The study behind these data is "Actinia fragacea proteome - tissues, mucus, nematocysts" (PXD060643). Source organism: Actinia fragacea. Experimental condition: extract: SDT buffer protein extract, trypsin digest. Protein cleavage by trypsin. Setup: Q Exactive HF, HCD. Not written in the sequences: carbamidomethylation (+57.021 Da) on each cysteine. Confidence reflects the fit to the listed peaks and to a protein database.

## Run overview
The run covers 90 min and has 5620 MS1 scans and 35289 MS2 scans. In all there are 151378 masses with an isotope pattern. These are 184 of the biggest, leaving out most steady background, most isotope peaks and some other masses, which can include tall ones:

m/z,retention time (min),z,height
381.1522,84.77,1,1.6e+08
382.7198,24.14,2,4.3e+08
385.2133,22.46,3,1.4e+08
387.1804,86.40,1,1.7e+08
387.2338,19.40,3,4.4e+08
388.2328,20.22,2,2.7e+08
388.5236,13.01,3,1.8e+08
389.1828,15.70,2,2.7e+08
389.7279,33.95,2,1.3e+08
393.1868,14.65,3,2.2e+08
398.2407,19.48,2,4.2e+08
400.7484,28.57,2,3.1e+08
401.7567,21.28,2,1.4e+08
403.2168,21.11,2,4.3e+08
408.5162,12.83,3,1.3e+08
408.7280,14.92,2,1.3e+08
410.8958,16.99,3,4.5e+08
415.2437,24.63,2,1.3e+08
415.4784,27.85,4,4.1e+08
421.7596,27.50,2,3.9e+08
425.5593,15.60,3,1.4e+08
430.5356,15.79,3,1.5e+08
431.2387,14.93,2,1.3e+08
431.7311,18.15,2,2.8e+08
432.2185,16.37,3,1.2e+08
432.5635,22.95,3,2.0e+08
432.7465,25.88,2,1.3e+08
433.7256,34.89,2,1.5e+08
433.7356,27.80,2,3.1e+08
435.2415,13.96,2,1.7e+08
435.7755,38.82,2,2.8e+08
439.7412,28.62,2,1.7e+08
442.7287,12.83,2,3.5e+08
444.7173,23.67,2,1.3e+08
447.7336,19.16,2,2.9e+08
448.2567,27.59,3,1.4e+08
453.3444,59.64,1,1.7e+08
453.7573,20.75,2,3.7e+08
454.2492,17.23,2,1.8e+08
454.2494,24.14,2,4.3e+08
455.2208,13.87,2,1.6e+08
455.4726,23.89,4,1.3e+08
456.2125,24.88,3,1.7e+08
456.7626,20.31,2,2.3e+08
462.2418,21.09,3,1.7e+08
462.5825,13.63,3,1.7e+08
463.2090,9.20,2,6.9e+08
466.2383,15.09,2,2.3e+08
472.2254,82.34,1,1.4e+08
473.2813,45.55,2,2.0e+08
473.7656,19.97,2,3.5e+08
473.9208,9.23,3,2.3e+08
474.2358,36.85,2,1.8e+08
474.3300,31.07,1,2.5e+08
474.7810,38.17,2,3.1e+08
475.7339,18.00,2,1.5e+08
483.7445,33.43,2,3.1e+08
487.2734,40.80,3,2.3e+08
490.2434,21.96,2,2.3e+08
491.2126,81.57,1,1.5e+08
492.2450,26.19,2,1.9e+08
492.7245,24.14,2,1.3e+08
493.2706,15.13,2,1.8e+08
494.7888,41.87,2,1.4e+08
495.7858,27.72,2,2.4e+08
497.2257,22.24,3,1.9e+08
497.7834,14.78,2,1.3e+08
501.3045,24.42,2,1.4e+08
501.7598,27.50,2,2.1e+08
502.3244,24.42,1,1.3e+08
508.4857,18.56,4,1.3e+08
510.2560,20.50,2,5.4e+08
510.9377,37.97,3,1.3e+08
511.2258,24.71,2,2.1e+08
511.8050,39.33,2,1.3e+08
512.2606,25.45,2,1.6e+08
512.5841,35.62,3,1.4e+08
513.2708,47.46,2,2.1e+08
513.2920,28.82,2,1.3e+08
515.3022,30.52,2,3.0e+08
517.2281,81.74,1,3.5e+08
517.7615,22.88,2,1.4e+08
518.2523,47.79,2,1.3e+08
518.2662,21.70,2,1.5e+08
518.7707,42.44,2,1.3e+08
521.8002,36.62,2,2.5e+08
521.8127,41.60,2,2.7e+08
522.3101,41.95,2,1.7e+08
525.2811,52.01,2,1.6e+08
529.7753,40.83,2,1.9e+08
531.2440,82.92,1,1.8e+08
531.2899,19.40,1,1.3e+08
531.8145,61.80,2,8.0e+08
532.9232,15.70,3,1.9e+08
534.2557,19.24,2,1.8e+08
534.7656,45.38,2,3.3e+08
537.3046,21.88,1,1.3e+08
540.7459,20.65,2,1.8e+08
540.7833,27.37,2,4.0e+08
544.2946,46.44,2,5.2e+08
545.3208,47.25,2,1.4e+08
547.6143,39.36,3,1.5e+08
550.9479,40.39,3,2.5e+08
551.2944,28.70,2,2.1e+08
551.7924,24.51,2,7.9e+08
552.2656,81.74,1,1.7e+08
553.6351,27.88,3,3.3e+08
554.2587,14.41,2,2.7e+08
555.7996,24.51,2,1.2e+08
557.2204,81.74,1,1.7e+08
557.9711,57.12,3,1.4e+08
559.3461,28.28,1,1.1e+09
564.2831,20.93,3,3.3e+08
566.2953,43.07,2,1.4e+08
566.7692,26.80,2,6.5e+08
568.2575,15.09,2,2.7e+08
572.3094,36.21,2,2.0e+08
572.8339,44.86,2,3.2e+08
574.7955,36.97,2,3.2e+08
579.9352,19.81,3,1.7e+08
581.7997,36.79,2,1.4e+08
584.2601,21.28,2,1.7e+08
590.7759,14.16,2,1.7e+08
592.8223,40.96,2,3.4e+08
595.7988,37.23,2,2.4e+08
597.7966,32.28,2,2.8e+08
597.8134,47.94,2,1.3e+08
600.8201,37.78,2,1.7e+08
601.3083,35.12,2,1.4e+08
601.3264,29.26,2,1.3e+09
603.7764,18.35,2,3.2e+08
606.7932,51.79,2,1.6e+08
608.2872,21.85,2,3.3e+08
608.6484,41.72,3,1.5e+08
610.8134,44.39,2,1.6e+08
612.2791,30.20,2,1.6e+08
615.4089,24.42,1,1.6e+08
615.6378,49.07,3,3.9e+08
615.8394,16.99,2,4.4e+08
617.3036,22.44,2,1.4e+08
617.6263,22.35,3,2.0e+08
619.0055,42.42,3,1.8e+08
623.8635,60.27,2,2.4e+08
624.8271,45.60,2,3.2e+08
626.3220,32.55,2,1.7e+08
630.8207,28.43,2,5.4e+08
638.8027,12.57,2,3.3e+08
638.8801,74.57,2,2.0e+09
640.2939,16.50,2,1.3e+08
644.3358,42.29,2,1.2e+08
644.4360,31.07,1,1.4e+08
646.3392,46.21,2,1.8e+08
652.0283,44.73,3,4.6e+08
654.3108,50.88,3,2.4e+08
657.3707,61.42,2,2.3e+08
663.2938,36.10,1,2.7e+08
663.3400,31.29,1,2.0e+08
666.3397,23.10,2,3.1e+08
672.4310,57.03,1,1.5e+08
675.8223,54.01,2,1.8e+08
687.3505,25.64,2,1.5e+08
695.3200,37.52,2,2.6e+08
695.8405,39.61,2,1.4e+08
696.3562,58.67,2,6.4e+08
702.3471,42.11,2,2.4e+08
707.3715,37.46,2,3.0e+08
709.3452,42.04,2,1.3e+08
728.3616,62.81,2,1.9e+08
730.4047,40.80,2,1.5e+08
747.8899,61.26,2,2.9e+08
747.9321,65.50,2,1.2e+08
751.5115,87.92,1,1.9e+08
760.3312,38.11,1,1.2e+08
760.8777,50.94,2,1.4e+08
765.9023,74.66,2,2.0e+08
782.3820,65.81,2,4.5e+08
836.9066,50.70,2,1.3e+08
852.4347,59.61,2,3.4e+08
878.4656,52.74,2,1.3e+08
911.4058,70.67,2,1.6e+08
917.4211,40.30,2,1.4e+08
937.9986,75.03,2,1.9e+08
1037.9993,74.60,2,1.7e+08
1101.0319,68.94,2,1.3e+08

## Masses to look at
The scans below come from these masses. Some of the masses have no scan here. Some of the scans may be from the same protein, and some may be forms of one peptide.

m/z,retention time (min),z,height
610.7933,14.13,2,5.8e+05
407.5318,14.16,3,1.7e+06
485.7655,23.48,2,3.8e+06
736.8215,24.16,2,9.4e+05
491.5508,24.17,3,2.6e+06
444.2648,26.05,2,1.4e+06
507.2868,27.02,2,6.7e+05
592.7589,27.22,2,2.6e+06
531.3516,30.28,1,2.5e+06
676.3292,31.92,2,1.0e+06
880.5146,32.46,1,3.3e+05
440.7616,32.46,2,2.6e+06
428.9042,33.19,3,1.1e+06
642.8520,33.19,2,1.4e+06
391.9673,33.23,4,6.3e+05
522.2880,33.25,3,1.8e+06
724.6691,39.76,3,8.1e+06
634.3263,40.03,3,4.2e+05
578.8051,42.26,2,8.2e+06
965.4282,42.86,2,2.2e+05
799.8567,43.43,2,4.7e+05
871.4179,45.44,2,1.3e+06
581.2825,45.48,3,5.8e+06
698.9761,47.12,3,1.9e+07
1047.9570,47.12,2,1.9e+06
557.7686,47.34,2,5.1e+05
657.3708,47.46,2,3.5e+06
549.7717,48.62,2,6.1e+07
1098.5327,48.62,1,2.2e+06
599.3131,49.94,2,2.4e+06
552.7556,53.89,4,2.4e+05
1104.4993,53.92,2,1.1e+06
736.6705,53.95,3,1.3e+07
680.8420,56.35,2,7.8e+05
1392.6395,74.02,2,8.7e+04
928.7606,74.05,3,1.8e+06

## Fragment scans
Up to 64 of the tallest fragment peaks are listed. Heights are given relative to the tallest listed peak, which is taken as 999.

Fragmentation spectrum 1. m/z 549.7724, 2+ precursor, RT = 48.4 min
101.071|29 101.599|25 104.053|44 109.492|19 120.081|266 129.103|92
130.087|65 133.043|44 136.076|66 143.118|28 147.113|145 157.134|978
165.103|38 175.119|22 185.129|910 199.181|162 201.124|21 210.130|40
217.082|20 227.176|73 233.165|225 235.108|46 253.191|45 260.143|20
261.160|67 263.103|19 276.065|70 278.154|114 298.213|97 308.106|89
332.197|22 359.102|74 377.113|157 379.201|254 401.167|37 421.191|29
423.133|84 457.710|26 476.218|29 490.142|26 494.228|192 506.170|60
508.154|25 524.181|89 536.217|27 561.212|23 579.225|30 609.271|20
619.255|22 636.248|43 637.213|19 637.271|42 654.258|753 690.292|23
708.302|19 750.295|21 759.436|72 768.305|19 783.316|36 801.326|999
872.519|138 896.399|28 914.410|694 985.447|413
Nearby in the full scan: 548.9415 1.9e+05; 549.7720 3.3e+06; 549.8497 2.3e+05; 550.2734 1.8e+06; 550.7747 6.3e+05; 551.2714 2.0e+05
Putative peptide: LALFCDTMK
Confidence in the match: 0.99
Fragment assignments: 104.053 [imm M], 120.081 [imm F], 129.103 [y1-H2O], 130.087 [y1-NH3], 133.043 [imm C(cam)], 147.113 [y1], 157.134 [a2], 185.129 [b2], 217.082 [internal-DT], 233.165 [internal-LF-CO], 260.143 [y2-H2O], 261.160 [internal-LF], 276.065 [internal-CD], 278.154 [y2], 298.213 [b3], 308.106 [internal-FC], 332.197 [internal-ALF], 359.102 [internal-CDT-H2O], 377.113 [internal-CDT], 379.201 [y3], 401.167 [y6++], 421.191 [internal-LFC], 423.133 [internal-FCD], 457.710 [y7++], 476.218 [y4-H2O], 494.228 [y4], 508.154 [internal-CDTM], 524.181 [internal-FCDT], 536.217 [internal-LFCD], 636.248 [y5-H2O], 654.258 [y5], 783.316 [y6-H2O], 801.326 [y6], 896.399 [y7-H2O], 914.410 [y7], 985.447 [y8]

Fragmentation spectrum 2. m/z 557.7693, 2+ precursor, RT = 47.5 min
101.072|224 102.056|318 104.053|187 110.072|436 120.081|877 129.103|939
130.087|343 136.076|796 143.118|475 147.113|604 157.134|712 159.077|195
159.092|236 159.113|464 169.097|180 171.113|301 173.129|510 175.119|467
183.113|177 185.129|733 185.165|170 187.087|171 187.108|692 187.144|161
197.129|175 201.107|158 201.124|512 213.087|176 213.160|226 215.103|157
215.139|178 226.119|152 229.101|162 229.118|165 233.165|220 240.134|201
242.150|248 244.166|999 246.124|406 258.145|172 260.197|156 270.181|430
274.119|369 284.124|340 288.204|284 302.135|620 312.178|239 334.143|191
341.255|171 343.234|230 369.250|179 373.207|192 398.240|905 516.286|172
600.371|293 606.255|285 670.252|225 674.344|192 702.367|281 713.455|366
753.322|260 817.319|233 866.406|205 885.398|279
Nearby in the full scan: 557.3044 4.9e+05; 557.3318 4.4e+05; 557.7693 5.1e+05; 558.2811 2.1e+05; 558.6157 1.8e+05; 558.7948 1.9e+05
Compared with scan 1, this peptide measures about 15.99 Da heavier. Shared peaks include that scan's b2 and y1. Moved by the same mass: scan 1's y5 to 670.252, y6 to 817.319.
Putative peptide: LALFCDTM[Oxidation]K
Confidence in the match: 0.75
Other possibilities: none of these, 0.25
Fragment assignments: 104.053 [imm M], 120.081 [imm F], 129.103 [y1-H2O], 130.087 [y1-NH3], 147.113 [y1], 157.134 [a2], 185.129 [b2], 606.255 [y5-CH4SO], 670.252 [y5], 753.322 [y6-CH4SO], 817.319 [y6], 866.406 [y7-CH4SO]

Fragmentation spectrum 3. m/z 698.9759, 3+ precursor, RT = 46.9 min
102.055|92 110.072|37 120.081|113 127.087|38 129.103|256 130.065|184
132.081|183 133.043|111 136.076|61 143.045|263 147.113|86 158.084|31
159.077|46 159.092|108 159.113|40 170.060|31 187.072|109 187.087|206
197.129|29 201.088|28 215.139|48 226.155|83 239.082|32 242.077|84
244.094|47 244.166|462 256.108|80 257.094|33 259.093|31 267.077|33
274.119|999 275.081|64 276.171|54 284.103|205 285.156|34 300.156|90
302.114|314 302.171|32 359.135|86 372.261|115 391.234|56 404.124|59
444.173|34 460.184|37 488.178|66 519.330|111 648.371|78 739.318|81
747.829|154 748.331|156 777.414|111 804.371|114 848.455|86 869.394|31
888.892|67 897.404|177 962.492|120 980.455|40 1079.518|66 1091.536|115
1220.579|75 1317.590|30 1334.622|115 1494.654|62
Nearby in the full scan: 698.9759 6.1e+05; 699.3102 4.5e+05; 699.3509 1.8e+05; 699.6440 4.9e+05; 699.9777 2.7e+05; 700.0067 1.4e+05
Putative peptide: DWGEICNEENAEEFKPK
Confidence in the match: 0.99
Fragment assignments: 102.055 [imm E], 120.081 [imm F], 129.103 [y1-H2O], 133.043 [imm C(cam)], 147.113 [y1], 159.077 [internal-GE-CO], 159.092 [imm W], 187.072 [internal-GE], 201.088 [internal-AE], 226.155 [y2-H2O], 244.094 [internal-NE], 244.166 [y2], 259.093 [internal-EE], 274.119 [a2], 275.081 [internal-CN], 276.171 [internal-FK], 284.103 [b2-H2O], 300.156 [internal-GEI], 302.114 [b2], 359.135 [b3], 372.261 [y3], 404.124 [internal-CNE], 444.173 [internal-EENA], 460.184 [a4], 488.178 [b4], 519.330 [y4], 648.371 [y5], 739.318 [y12-NH3++], 747.829 [y12++], 748.331 [y12++ M+1], 777.414 [y6], 804.371 [y13++], 848.455 [y7], 888.892 [y15-NH3++], 897.404 [y15++], 962.492 [y8], 1091.536 [y9], 1220.579 [y10], 1317.590 [y11-NH3], 1334.622 [y11], 1494.654 [y12]

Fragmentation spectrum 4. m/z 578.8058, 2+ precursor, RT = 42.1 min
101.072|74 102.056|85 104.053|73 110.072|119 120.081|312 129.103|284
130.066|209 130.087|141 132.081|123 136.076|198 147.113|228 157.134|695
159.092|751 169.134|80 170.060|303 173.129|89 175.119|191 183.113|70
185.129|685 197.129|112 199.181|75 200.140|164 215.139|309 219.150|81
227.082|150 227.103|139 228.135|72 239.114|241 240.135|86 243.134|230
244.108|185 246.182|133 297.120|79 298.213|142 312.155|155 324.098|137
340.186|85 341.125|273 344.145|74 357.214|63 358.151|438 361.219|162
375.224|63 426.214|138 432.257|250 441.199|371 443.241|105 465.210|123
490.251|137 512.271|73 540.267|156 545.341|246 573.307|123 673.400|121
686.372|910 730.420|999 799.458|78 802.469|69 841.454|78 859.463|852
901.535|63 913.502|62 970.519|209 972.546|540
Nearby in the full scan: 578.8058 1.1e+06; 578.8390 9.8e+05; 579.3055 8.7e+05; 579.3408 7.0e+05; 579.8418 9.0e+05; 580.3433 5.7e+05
Putative peptide: WGNIPVDEVK
Confidence in the match: 0.99
Fragment assignments: 102.056 [imm E], 129.103 [y1-H2O], 130.087 [y1-NH3], 147.113 [y1], 159.092 [imm W], 244.108 [b2], 246.182 [y2], 312.155 [internal-PVD], 341.125 [b3-NH3], 344.145 [internal-VDE], 357.214 [y3-H2O], 358.151 [b3], 375.224 [y3], 441.199 [internal-PVDE], 490.251 [y4], 540.267 [internal-PVDEV], 686.372 [y6], 799.458 [y7], 913.502 [y8], 970.519 [y9]

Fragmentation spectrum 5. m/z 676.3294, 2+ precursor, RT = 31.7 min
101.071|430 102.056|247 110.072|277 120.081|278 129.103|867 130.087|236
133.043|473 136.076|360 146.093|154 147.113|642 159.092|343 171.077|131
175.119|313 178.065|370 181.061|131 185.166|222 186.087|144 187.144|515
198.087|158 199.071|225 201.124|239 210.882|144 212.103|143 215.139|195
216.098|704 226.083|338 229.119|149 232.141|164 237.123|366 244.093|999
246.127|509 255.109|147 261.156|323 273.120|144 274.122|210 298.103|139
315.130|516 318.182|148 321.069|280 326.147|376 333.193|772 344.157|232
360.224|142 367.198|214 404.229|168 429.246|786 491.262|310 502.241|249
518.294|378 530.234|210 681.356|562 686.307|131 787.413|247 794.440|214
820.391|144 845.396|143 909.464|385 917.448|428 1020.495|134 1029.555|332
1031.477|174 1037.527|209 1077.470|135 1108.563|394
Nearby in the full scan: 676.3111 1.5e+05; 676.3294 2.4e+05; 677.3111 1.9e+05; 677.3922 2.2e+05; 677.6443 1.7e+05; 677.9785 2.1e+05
Putative peptide: no confident match

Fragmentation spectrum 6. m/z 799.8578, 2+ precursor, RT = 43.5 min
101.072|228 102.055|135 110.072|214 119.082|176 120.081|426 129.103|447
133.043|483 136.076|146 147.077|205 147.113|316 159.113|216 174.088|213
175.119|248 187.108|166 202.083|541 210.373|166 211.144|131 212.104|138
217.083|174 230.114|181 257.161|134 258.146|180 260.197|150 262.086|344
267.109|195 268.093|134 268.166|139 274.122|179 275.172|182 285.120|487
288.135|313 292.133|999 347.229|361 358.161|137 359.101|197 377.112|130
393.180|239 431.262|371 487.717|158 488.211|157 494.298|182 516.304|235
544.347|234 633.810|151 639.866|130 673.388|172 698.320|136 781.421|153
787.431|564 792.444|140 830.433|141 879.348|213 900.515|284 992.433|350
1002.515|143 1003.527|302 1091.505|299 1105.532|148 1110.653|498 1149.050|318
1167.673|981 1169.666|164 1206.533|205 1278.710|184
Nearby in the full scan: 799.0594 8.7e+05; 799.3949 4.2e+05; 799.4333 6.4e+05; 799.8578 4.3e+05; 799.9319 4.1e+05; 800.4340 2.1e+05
Putative peptide: TGEKDCTSLVDTCL
Confidence in the match: 0.85
Other possibilities: none of these, 0.15
Fragment assignments: 102.055 [imm E], 133.043 [imm C(cam)], 274.122 [y2-H2O], 292.133 [y2], 393.180 [y3], 487.717 [b9-H2O++], 488.211 [b9-NH3++], 879.348 [b8], 992.433 [b9], 1091.505 [b10], 1206.533 [b11]

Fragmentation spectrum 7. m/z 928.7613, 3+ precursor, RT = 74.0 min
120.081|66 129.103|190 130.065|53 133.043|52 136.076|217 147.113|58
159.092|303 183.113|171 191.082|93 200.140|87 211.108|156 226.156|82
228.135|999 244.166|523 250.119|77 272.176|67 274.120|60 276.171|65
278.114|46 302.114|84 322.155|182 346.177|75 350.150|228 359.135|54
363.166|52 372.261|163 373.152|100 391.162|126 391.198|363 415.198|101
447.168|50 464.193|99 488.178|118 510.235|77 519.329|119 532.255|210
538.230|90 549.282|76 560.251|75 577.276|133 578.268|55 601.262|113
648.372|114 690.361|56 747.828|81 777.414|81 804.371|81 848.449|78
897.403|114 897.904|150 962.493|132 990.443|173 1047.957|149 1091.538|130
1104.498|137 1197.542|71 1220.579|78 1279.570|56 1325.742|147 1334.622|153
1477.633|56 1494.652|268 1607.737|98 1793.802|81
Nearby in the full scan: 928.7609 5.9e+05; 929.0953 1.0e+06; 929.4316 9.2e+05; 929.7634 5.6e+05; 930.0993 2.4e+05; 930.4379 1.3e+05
Against scan 3, this peptide measures about 689.36 Da heavier. Shared peaks include that scan's y8, y9, y10, y11, y12, y12++, y13++ and y15++.
Putative peptide: LNYWLDWGEICNEENAEEFKPK
Confidence in the match: 0.99
Fragment assignments: 120.081 [imm F], 129.103 [y1-H2O], 133.043 [imm C(cam)], 136.076 [imm Y], 147.113 [y1], 159.092 [imm W], 200.140 [a2], 211.108 [b2-NH3], 226.156 [y2-H2O], 228.135 [b2], 244.166 [y2], 250.119 [internal-NY-CO], 274.120 [internal-IC], 276.171 [internal-FK], 278.114 [internal-NY], 302.114 [internal-DW], 322.155 [internal-YW-CO], 350.150 [internal-YW], 359.135 [internal-DWG], 372.261 [y3], 373.152 [internal-WGE], 391.198 [b3], 415.198 [internal-WLD], 464.193 [internal-NYW], 488.178 [internal-DWGE], 519.329 [y4], 549.282 [a4], 560.251 [b4-NH3], 577.276 [b4], 648.372 [y5], 690.361 [b5], 747.828 [y12++], 777.414 [y6], 804.371 [y13++], 848.449 [y7], 897.403 [y15++], 897.904 [y15++ M+1], 962.493 [y8], 990.443 [y16++], 1047.957 [y17++], 1091.538 [y9], 1104.498 [y18++], 1197.542 [y19++], 1220.579 [y10], 1334.622 [y11], 1477.633 [y12-NH3], 1494.652 [y12], 1607.737 [y13], 1793.802 [y15]

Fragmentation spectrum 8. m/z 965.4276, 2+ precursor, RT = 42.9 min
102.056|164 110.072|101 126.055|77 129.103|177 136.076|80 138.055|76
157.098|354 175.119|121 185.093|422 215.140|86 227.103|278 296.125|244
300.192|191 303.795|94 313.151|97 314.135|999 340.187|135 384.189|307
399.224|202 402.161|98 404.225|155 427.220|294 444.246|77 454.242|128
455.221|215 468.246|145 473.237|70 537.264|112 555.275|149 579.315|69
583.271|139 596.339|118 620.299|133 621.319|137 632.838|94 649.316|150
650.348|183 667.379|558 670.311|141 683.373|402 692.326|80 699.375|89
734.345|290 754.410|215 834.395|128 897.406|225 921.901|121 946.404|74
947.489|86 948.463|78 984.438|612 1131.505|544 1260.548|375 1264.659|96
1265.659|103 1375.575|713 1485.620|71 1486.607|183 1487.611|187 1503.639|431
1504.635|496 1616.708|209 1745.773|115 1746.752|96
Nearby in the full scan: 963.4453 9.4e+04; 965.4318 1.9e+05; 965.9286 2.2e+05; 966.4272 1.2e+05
Putative peptide: SPELQDEFSYNSETQR
Confidence in the match: 0.99
Fragment assignments: 102.056 [imm E], 136.076 [imm Y], 157.098 [a2], 175.119 [y1], 185.093 [b2], 227.103 [internal-PE], 296.125 [b3-H2O], 314.135 [b3], 340.187 [internal-PEL], 399.224 [a4], 404.225 [y3], 427.220 [b4], 468.246 [internal-PELQ], 537.264 [b5-H2O], 555.275 [b5], 583.271 [internal-PELQD], 620.299 [y5], 670.311 [b6], 734.345 [y6], 897.406 [y7], 921.901 [y15++], 946.404 [b8], 984.438 [y8], 1131.505 [y9], 1260.548 [y10], 1375.575 [y11], 1485.620 [y12-H2O], 1486.607 [y12-NH3], 1487.611 [y12-NH3 M+1], 1503.639 [y12], 1504.635 [y12 M+1], 1616.708 [y13], 1745.773 [y14]

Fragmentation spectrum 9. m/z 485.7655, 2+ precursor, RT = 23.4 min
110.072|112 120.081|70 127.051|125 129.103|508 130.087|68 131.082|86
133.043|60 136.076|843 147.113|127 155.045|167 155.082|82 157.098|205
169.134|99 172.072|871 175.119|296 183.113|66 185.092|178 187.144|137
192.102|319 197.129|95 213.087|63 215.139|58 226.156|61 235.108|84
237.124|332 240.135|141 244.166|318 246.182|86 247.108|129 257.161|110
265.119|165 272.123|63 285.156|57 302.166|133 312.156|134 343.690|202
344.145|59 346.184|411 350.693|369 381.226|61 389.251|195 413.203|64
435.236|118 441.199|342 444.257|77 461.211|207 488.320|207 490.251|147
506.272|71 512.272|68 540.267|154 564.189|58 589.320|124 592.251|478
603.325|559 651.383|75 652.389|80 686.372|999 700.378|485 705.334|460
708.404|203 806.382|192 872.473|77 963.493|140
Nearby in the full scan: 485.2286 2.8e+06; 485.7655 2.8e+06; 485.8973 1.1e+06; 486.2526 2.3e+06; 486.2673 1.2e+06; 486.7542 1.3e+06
Compared with scan 4, this peptide measures about 186.08 Da lighter. The peaks in common include that scan's y1, y2, y4 and y6. Moved by the same mass: that scan's b3 to 172.072 (b2 here).
Putative peptide: GNIPVDEVK
Confidence in the match: 0.99
Fragment assignments: 129.103 [y1-H2O], 130.087 [y1-NH3], 147.113 [y1], 155.045 [b2-NH3], 172.072 [b2], 246.182 [y2], 257.161 [a3], 285.156 [b3], 312.156 [internal-PVD], 343.690 [y6++], 344.145 [internal-VDE], 441.199 [internal-PVDE], 490.251 [y4], 540.267 [internal-PVDEV], 589.320 [y5], 686.372 [y6]

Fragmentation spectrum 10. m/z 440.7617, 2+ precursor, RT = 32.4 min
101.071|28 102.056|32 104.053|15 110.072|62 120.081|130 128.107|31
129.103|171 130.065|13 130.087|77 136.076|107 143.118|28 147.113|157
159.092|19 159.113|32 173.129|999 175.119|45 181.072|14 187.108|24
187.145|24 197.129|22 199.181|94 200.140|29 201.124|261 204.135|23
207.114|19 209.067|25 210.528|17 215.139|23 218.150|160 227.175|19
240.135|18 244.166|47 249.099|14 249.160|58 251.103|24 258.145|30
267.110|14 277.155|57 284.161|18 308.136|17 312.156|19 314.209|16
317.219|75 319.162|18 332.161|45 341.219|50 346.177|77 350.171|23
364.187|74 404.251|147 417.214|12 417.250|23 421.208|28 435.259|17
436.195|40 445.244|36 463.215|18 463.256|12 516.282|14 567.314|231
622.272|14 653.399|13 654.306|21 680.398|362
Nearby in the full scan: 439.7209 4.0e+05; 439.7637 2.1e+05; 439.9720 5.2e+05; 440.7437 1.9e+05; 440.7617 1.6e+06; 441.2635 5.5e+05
Putative peptide: SLLYSVAK
Confidence in the match: 0.99
Fragment assignments: 129.103 [y1-H2O], 130.087 [y1-NH3], 136.076 [imm Y], 147.113 [y1], 159.113 [internal-SV-CO], 173.129 [a2], 187.108 [internal-SV], 199.181 [internal-LL-CO], 200.140 [y2-H2O], 201.124 [b2], 218.150 [y2], 227.175 [internal-LL], 240.135 [internal-SVA-H2O], 249.160 [internal-LY-CO], 251.103 [internal-YS], 258.145 [internal-SVA], 277.155 [internal-LY], 284.161 [y5++], 314.209 [b3], 317.219 [y3], 332.161 [internal-YSV-H2O], 346.177 [internal-LYS-H2O], 350.171 [internal-YSV], 364.187 [internal-LYS], 404.251 [y4], 421.208 [internal-YSVA], 463.256 [internal-LYSV], 567.314 [y5], 680.398 [y6]

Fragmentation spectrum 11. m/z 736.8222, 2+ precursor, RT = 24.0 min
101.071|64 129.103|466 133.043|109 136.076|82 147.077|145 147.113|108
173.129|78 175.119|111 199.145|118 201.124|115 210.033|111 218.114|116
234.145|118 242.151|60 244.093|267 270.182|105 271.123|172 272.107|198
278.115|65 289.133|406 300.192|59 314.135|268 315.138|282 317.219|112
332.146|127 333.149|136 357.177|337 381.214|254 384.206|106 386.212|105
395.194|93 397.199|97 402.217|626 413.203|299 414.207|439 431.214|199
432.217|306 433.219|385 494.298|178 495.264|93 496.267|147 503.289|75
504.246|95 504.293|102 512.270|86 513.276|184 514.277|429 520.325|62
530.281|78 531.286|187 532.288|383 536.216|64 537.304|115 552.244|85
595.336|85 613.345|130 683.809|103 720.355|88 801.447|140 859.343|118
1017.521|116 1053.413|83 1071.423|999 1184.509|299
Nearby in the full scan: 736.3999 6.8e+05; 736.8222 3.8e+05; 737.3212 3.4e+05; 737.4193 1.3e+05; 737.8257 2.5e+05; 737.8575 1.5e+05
Putative peptide: CKLPDCFCSGTK
Confidence in the match: 0.90
Fragment assignments: 129.103 [y1-H2O], 133.043 [a1], 147.113 [y1], 271.123 [b2-H2O], 272.107 [b2-NH3], 289.133 [b2], 384.206 [b3-H2O], 402.217 [b3], 536.216 [y9++], 552.244 [y5], 859.343 [y7], 1053.413 [y9-H2O], 1071.423 [y9], 1184.509 [y10]

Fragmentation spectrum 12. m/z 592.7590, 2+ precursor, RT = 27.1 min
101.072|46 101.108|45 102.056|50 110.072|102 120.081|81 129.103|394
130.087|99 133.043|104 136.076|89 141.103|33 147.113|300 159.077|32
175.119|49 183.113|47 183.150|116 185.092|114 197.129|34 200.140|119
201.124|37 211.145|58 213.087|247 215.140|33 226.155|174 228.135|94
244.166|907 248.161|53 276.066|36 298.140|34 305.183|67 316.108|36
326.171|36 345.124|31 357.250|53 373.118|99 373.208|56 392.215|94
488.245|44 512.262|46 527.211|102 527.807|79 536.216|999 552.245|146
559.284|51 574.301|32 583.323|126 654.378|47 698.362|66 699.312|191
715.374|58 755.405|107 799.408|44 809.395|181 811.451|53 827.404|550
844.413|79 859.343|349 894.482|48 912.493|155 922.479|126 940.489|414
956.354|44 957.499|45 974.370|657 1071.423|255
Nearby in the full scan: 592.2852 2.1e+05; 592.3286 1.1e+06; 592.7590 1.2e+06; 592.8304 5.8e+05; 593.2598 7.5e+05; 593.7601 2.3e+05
Compared with scan 11, the neutral mass is about 288.13 Da lighter. Shared peaks include that scan's y1, y5, y7, y9 and y9++.
Putative peptide: LPDCFCSGTK
Confidence in the match: 0.99
Fragment assignments: 101.108 [imm K], 120.081 [imm F], 129.103 [y1-H2O], 130.087 [y1-NH3], 133.043 [imm C(cam)], 147.113 [y1], 159.077 [internal-GT], 183.150 [a2], 185.092 [internal-PD-CO], 211.145 [b2], 213.087 [internal-PD], 248.161 [y2], 276.066 [internal-DC], 305.183 [y3], 326.171 [b3], 373.118 [internal-PDC], 392.215 [y4], 527.211 [y9-H2O++], 536.216 [y9++], 552.245 [y5], 699.312 [y6], 859.343 [y7], 956.354 [y8-H2O], 974.370 [y8], 1071.423 [y9]

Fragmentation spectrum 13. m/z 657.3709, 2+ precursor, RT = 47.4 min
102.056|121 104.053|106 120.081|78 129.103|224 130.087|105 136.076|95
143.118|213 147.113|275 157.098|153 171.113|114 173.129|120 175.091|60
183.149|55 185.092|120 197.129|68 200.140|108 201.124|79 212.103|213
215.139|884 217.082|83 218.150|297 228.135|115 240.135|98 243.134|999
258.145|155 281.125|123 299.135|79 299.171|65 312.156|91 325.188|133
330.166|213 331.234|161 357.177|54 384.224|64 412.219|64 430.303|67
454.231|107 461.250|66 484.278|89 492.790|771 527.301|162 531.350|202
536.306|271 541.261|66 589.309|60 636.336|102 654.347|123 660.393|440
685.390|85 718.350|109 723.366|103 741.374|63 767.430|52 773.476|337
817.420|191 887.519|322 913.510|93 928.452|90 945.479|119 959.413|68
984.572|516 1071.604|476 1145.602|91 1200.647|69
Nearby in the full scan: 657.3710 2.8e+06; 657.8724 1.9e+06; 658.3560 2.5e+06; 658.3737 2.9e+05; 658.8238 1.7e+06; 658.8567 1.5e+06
Putative peptide: LESPNIETVIAK
Confidence in the match: 0.99
Fragment assignments: 102.056 [imm E], 129.103 [y1-H2O], 130.087 [y1-NH3], 147.113 [y1], 157.098 [internal-SP-CO], 185.092 [internal-SP], 200.140 [y2-H2O], 201.124 [y2-NH3], 212.103 [internal-PN], 215.139 [a2], 217.082 [internal-ES], 218.150 [y2], 228.135 [internal-NI], 243.134 [b2], 281.125 [internal-SPN-H2O], 299.135 [internal-SPN], 312.156 [b3-H2O], 325.188 [internal-PNI], 330.166 [b3], 331.234 [y3], 357.177 [internal-NIE], 412.219 [internal-SPNI], 430.303 [y4], 454.231 [internal-PNIE], 484.278 [y9-NH3++], 492.790 [y9++], 527.301 [y10-H2O++], 531.350 [y5], 536.306 [y10++], 541.261 [b5], 636.336 [b6-H2O], 654.347 [b6], 660.393 [y6], 773.476 [y7], 887.519 [y8], 984.572 [y9], 1071.604 [y10], 1200.647 [y11]

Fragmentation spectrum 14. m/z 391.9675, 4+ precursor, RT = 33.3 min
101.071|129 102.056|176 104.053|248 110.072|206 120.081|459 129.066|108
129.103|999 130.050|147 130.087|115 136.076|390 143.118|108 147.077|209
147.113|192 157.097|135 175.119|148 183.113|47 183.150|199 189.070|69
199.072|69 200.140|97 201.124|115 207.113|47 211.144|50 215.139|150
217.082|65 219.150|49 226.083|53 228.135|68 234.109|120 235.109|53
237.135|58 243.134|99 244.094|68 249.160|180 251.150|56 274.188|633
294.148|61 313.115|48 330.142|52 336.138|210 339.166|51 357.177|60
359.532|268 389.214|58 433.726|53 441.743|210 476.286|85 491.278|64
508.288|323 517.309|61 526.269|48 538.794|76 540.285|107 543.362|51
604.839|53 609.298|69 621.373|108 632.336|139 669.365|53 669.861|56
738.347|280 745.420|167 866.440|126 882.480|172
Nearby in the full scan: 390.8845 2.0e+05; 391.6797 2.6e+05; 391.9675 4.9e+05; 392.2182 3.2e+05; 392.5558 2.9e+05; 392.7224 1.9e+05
Putative peptide: AGVENLVHIDKDVR
Confidence in the match: 0.99
Fragment assignments: 101.071 [a2], 102.056 [imm E], 110.072 [imm H], 129.066 [b2], 175.119 [y1], 200.140 [a3], 228.135 [b3], 274.188 [y2], 339.166 [b4-H2O], 357.177 [b4], 389.214 [y3], 441.743 [y7++], 491.278 [y8++], 517.309 [y4], 604.839 [y10++], 632.336 [y5], 669.365 [y11++], 669.861 [y11++ M+1], 745.420 [y6], 882.480 [y7]

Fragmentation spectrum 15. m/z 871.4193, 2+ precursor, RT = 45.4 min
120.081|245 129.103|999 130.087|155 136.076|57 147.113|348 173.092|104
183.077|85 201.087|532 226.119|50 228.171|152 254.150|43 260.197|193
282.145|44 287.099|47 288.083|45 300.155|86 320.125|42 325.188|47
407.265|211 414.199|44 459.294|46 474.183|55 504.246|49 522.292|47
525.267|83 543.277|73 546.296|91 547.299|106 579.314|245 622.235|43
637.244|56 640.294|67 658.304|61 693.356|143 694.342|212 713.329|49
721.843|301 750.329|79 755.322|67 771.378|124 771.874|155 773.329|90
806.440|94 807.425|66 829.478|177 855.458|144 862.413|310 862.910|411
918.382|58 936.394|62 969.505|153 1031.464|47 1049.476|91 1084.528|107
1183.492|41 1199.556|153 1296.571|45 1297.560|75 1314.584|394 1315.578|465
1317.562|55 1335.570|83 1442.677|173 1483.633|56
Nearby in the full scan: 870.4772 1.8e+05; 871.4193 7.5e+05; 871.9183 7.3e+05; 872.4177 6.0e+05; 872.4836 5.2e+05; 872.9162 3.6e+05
Putative peptide: EAVKDDDYLNGDFIK
Confidence in the match: 0.99
Fragment assignments: 120.081 [imm F], 129.103 [y1-H2O], 130.087 [y1-NH3], 136.076 [imm Y], 147.113 [y1], 173.092 [a2], 183.077 [b2-H2O], 201.087 [b2], 228.171 [internal-VK], 260.197 [y2], 282.145 [b3-H2O], 287.099 [internal-NGD], 300.155 [b3], 320.125 [internal-GDF], 407.265 [y3], 474.183 [internal-KDDD], 522.292 [y4], 525.267 [b5-H2O], 543.277 [b5], 579.314 [y5], 640.294 [b6-H2O], 658.304 [b6], 693.356 [y6], 713.329 [y12-NH3++], 721.843 [y12++], 755.322 [b7-H2O], 771.378 [y13++], 771.874 [y13++ M+1], 773.329 [b7], 806.440 [y7], 862.413 [p-H2O++], 862.910 [p-NH3++], 918.382 [b8-H2O], 936.394 [b8], 969.505 [y8], 1031.464 [b9-H2O], 1049.476 [b9], 1084.528 [y9], 1199.556 [y10], 1296.571 [y11-H2O], 1297.560 [y11-NH3], 1314.584 [y11], 1315.578 [y11 M+1], 1317.562 [b12-H2O], 1335.570 [b12], 1442.677 [y12]

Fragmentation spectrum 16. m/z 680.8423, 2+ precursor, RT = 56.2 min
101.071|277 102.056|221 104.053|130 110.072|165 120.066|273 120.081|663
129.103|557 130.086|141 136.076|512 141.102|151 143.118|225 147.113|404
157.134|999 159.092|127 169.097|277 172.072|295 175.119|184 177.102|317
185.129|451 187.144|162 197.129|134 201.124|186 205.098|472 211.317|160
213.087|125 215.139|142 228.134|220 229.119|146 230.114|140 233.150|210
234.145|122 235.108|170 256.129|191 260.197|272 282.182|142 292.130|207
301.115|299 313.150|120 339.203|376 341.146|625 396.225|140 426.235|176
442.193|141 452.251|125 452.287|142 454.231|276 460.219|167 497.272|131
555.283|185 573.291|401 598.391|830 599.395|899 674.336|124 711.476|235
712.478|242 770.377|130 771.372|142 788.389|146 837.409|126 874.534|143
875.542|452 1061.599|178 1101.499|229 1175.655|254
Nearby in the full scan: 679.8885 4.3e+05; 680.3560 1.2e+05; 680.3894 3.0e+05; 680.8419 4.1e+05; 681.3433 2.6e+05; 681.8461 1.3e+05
Putative peptide: GFSPAINTPDQIT
Confidence in the match: 0.99
Fragment assignments: 101.071 [imm Q], 102.056 [y1-H2O], 120.066 [y1], 120.081 [imm F], 177.102 [a2], 205.098 [b2], 215.139 [y2-H2O], 233.150 [y2], 256.129 [internal-SPA], 282.182 [internal-PAI], 292.130 [b3], 313.150 [internal-NTP], 341.146 [internal-PDQ], 396.225 [internal-PAIN], 426.235 [internal-INTP], 442.193 [internal-TPDQ], 454.231 [internal-PDQI], 460.219 [b5], 497.272 [internal-PAINT], 573.291 [y5], 674.336 [y6], 770.377 [b8-H2O], 771.372 [b8-NH3], 788.389 [b8]

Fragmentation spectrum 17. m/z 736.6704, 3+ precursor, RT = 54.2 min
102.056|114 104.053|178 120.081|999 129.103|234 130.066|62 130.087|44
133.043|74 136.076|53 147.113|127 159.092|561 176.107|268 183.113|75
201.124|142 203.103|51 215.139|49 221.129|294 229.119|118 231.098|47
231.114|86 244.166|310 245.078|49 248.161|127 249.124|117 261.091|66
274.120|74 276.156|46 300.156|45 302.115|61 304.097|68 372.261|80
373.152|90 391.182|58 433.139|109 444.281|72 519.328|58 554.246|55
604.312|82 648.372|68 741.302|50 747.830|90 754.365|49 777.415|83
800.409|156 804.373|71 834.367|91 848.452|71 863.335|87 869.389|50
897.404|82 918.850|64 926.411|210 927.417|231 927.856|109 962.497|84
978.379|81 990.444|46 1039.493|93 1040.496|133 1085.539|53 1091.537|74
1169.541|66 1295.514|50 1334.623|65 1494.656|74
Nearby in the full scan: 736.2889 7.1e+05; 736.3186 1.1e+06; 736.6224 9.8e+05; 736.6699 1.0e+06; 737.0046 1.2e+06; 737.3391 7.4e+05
Relative to scan 3, this peptide measures about 113.08 Da heavier. Recurring here: that scan's y7, y8, y9, y11, y12, y12++, y13++ and y15++.
Putative peptide: LDWGEICNEENAEEFKPK
Confidence in the match: 0.99
Fragment assignments: 102.056 [imm E], 120.081 [imm F], 129.103 [y1-H2O], 130.087 [y1-NH3], 133.043 [imm C(cam)], 147.113 [y1], 159.092 [imm W], 201.124 [a2], 229.119 [b2], 244.166 [y2], 274.120 [internal-IC], 300.156 [internal-GEI], 302.115 [internal-DW], 372.261 [y3], 373.152 [internal-WGE], 519.328 [y4], 648.372 [y5], 747.830 [y12++], 777.415 [y6], 804.373 [y13++], 848.452 [y7], 897.404 [y15++], 962.497 [y8], 990.444 [y16++], 1091.537 [y9], 1334.623 [y11], 1494.656 [y12]

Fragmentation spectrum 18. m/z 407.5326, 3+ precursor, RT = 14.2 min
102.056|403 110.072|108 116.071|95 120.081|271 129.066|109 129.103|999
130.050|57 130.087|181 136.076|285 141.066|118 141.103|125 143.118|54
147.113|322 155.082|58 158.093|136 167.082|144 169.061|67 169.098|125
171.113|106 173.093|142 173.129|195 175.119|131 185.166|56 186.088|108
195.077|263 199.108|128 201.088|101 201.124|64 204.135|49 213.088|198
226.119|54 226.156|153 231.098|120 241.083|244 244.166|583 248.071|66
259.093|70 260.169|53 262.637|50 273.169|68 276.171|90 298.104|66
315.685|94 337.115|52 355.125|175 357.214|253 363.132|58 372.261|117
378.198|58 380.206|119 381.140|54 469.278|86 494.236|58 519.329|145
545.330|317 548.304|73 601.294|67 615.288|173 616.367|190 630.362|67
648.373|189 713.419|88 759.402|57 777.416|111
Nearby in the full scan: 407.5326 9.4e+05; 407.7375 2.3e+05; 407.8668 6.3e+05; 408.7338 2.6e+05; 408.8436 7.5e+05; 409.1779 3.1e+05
Compared with scan 3, the neutral mass is about 874.33 Da lighter. Shared peaks include that scan's y1, y2, y3, y4, y5 and y6.
Putative peptide: EENAEEFKPK
Confidence in the match: 0.99
Fragment assignments: 102.056 [a1], 120.081 [imm F], 129.103 [y1-H2O], 130.087 [y1-NH3], 147.113 [y1], 226.156 [y2-H2O], 231.098 [a2], 241.083 [b2-H2O], 244.166 [y2], 259.093 [b2], 260.169 [y4++], 315.685 [y5-H2O++], 355.125 [b3-H2O], 372.261 [y3], 380.206 [y6-H2O++], 519.329 [y4], 630.362 [y5-H2O], 648.373 [y5], 759.402 [y6-H2O], 777.416 [y6]

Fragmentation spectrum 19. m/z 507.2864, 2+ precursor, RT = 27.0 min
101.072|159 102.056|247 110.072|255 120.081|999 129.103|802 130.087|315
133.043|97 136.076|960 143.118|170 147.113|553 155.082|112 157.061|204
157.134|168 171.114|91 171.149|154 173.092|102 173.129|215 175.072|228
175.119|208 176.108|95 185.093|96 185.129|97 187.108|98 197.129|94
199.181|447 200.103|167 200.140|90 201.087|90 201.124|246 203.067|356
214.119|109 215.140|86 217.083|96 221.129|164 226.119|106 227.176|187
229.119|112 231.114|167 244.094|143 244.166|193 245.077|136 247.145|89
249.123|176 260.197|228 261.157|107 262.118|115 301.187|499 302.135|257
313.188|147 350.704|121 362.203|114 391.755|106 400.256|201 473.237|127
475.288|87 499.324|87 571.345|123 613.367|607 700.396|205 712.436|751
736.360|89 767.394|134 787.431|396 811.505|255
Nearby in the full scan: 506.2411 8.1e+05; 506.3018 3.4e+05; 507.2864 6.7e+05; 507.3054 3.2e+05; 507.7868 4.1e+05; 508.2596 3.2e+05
Putative peptide: SDVVNVVGPK
Confidence in the match: 0.99
Fragment assignments: 129.103 [y1-H2O], 130.087 [y1-NH3], 147.113 [y1], 175.072 [a2], 203.067 [b2], 244.166 [y2], 301.187 [y3], 302.135 [b3], 313.188 [internal-VVN], 400.256 [y4], 499.324 [y5], 613.367 [y6], 712.436 [y7], 811.505 [y8]

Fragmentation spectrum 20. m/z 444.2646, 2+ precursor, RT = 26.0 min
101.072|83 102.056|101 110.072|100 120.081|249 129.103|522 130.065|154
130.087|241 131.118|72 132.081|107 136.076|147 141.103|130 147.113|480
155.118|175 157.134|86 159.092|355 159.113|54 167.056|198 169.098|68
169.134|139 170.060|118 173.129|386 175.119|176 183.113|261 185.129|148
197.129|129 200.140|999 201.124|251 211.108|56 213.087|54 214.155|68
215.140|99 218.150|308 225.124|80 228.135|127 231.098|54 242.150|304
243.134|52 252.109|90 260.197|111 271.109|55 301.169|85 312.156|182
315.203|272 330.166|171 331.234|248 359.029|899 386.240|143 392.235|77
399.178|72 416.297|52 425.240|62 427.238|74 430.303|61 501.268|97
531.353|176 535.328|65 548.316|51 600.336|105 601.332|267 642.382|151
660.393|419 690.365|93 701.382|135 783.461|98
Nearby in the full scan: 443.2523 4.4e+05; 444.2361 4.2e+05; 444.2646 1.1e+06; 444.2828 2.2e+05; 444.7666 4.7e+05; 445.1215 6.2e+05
Compared with scan 13, this peptide measures about 426.21 Da lighter. Recurring here: that scan's y1, y2, y3, y4, y5 and y6. Shifted by that mass: scan 13's b6 to 228.135 (b2 here).
Putative peptide: NIETVIAK
Confidence in the match: 0.99
Fragment assignments: 102.056 [imm E], 129.103 [y1-H2O], 130.087 [y1-NH3], 147.113 [y1], 200.140 [a2], 201.124 [y2-NH3], 211.108 [b2-NH3], 218.150 [y2], 228.135 [b2], 312.156 [internal-ETV-H2O], 330.166 [internal-ETV], 331.234 [y3], 430.303 [y4], 531.353 [y5], 642.382 [y6-H2O], 660.393 [y6]

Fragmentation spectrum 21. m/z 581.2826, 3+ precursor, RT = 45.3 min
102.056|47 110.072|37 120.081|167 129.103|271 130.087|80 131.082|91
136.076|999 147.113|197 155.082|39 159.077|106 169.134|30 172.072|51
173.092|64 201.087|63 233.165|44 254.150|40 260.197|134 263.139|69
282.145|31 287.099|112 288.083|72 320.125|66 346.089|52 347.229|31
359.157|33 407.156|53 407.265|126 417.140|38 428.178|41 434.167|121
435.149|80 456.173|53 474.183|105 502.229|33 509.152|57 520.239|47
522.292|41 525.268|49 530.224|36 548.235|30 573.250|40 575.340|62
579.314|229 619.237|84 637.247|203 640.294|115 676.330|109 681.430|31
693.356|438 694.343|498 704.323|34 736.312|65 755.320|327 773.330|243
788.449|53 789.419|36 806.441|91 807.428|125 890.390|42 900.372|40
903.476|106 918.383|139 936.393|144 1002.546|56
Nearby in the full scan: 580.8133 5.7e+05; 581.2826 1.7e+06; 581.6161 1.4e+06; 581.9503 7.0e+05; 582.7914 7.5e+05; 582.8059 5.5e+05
Same neutral mass as scan 15, at another charge and at about the same time. The peaks in common include that scan's b8, y1, y2, y3, y4, y5, y6 and y7.
Putative peptide: EAVKDDDYLNGDFIK
Confidence in the match: 0.99
Fragment assignments: 102.056 [a1], 120.081 [imm F], 129.103 [y1-H2O], 130.087 [y1-NH3], 136.076 [imm Y], 147.113 [y1], 172.072 [internal-NG], 173.092 [a2], 201.087 [b2], 260.197 [y2], 263.139 [b5-H2O++], 282.145 [b3-H2O], 287.099 [internal-NGD], 320.125 [internal-GDF], 346.089 [internal-DDD], 359.157 [internal-KDD], 407.265 [y3], 434.167 [internal-NGDF], 474.183 [internal-KDDD], 509.152 [internal-DDDY], 522.292 [y4], 525.268 [b5-H2O], 579.314 [y5], 640.294 [b6-H2O], 676.330 [y6-NH3], 693.356 [y6], 755.320 [b7-H2O], 773.330 [b7], 789.419 [y7-NH3], 806.441 [y7], 918.383 [b8-H2O], 936.393 [b8]

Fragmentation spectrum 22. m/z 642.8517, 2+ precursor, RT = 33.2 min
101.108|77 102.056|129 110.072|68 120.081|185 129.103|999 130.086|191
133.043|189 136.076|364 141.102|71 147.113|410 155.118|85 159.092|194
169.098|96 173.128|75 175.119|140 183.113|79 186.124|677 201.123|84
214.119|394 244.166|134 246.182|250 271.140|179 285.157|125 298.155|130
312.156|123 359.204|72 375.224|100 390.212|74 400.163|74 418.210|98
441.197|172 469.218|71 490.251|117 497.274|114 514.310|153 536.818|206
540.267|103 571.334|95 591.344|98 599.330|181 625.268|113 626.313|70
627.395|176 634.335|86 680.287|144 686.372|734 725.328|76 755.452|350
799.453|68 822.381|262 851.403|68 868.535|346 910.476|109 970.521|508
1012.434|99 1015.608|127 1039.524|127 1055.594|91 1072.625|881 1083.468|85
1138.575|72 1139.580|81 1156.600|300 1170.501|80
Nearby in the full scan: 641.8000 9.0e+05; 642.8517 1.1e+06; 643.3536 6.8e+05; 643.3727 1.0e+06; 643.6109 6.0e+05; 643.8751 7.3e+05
Against scan 4, this peptide measures about 128.09 Da heavier. Recurring here: that scan's y1, y2, y3, y4, y6, y7 and y9.
Putative peptide: KWGNIPVDEVK
Confidence in the match: 0.99
Fragment assignments: 101.108 [a1], 102.056 [imm E], 129.103 [y1-H2O], 130.086 [y1-NH3], 147.113 [y1], 159.092 [imm W], 246.182 [y2], 285.157 [internal-GNI], 298.155 [b2-NH3], 312.156 [internal-PVD], 375.224 [y3], 441.197 [internal-PVDE], 469.218 [b4-NH3], 490.251 [y4], 540.267 [internal-PVDEV], 571.334 [a5], 599.330 [b5], 634.335 [p-NH3++], 686.372 [y6], 799.453 [y7], 910.476 [b8], 970.521 [y9], 1039.524 [b9], 1139.580 [y10-NH3], 1156.600 [y10]

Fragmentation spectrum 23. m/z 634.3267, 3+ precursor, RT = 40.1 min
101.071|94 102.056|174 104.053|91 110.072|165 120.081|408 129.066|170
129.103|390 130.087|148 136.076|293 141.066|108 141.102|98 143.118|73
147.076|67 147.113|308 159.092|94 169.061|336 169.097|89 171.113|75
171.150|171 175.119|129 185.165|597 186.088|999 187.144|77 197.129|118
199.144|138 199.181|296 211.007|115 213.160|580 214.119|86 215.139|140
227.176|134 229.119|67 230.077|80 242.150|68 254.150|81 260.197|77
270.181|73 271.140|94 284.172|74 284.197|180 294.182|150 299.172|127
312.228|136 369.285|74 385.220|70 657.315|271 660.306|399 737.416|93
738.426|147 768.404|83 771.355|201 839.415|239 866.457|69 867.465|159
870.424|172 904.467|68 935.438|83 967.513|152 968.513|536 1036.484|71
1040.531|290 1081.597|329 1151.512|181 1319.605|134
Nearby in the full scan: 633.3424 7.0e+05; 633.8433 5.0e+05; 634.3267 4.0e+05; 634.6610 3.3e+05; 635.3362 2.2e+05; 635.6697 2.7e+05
Putative peptide: VLVVGNPAN[Deamidated]TNCYITHK
Confidence in the match: 0.98
Fragment assignments: 110.072 [imm H], 129.103 [y1-H2O], 130.087 [y1-NH3], 136.076 [imm Y], 147.113 [y1], 185.165 [a2], 213.160 [b2], 271.140 [internal-VGN], 284.172 [y2], 312.228 [b3], 385.220 [y3], 660.306 [y11++], 935.438 [y7], 1036.484 [y8], 1151.512 [y9], 1319.605 [y11]

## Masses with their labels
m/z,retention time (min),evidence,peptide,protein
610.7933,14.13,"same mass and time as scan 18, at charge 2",EENAEEFKPK,Failed axon connections homolog (A0A6P8HM51)
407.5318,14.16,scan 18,EENAEEFKPK,Failed axon connections homolog (A0A6P8HM51)
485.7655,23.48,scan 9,GNIPVDEVK,Uncharacterized protein LOC116302668 (A0A6P8IM20)
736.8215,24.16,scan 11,CKLPDCFCSGTK,Uncharacterized protein LOC116302668 (A0A6P8IM20)
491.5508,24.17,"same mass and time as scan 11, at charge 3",CKLPDCFCSGTK,Uncharacterized protein LOC116302668 (A0A6P8IM20)
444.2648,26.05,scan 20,NIETVIAK,Alpha-adducin-like (A0A6P8HNR1)
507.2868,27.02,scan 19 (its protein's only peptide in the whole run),SDVVNVVGPK,Vigilin-like (A0A6P8HFY0) (rests on one peptide)
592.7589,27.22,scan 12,LPDCFCSGTK,Uncharacterized protein LOC116302668 (A0A6P8IM20)
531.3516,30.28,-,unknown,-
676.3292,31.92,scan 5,unknown,-
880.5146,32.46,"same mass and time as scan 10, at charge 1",SLLYSVAK,Malate dehydrogenase (A0A6P8HEL0)
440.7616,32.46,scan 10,SLLYSVAK,Malate dehydrogenase (A0A6P8HEL0)
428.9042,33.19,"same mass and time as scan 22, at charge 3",KWGNIPVDEVK,Uncharacterized protein LOC116302668 (A0A6P8IM20)
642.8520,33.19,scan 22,KWGNIPVDEVK,Uncharacterized protein LOC116302668 (A0A6P8IM20)
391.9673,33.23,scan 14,AGVENLVHIDKDVR,Alpha-adducin-like (A0A6P8HNR1)
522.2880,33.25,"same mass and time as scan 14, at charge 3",AGVENLVHIDKDVR,Alpha-adducin-like (A0A6P8HNR1)
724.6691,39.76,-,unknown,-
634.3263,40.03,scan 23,VLVVGNPAN[Deamidated]TNCYITHK,Malate dehydrogenase (A0A6P8HEL0)
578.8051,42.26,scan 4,WGNIPVDEVK,Uncharacterized protein LOC116302668 (A0A6P8IM20)
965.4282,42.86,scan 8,SPELQDEFSYNSETQR,Arfaptin-2-like isoform X1 (A0A6P8H8K2)
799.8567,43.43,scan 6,TGEKDCTSLVDTCL,CD59 glycoprotein-like (A0A6P8HMV9)
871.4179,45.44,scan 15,EAVKDDDYLNGDFIK,Malate dehydrogenase (A0A6P8HEL0)
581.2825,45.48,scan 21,EAVKDDDYLNGDFIK,Malate dehydrogenase (A0A6P8HEL0)
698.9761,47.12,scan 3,DWGEICNEENAEEFKPK,Failed axon connections homolog (A0A6P8HM51)
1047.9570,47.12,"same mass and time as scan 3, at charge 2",DWGEICNEENAEEFKPK,Failed axon connections homolog (A0A6P8HM51)
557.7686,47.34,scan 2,LALFCDTM[Oxidation]K (uncertain),"Failed axon connections homolog (A0A6P8HM51), if the peptide is right"
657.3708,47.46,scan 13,LESPNIETVIAK,Alpha-adducin-like (A0A6P8HNR1)
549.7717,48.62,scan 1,LALFCDTMK,Failed axon connections homolog (A0A6P8HM51)
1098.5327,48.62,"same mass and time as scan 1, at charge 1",LALFCDTMK,Failed axon connections homolog (A0A6P8HM51)
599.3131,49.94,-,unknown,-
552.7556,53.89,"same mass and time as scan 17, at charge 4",LDWGEICNEENAEEFKPK,Failed axon connections homolog (A0A6P8HM51)
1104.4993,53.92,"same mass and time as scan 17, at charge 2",LDWGEICNEENAEEFKPK,Failed axon connections homolog (A0A6P8HM51)
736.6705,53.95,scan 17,LDWGEICNEENAEEFKPK,Failed axon connections homolog (A0A6P8HM51)
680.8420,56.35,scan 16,GFSPAINTPDQIT,Alpha-adducin-like (A0A6P8HNR1)
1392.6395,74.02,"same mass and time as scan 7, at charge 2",LNYWLDWGEICNEENAEEFKPK,Failed axon connections homolog (A0A6P8HM51)
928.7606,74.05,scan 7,LNYWLDWGEICNEENAEEFKPK,Failed axon connections homolog (A0A6P8HM51)

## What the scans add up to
- Scans 1, 3, 7, 17 and 18: 5 peptides of Failed axon connections homolog (LOC116292858, A0A6P8HM51, Actinia tenebrosa). These scans cover residues 280-310 of its 402 residues. Scan 2 may belong here too.
- Scans 4, 9, 11, 12 and 22: 5 peptides of Uncharacterized protein LOC116302668 (LOC116302668, A0A6P8IM20, Actinia tenebrosa). These scans cover residues 35-46 and 153-163 of its 382 residues.
- Scans 10, 15, 21 and 23: 3 peptides of Malate dehydrogenase (LOC116288374, A0A6P8HEL0, Actinia tenebrosa). These scans cover residues 19-26, 126-142 and 211-225 of its 333 residues.
- Scans 13, 14, 16 and 20: 4 peptides of Alpha-adducin-like (LOC116291292, A0A6P8HNR1, Actinia tenebrosa). These scans cover residues 29-41, 319-332 and 448-459 of its 592 residues.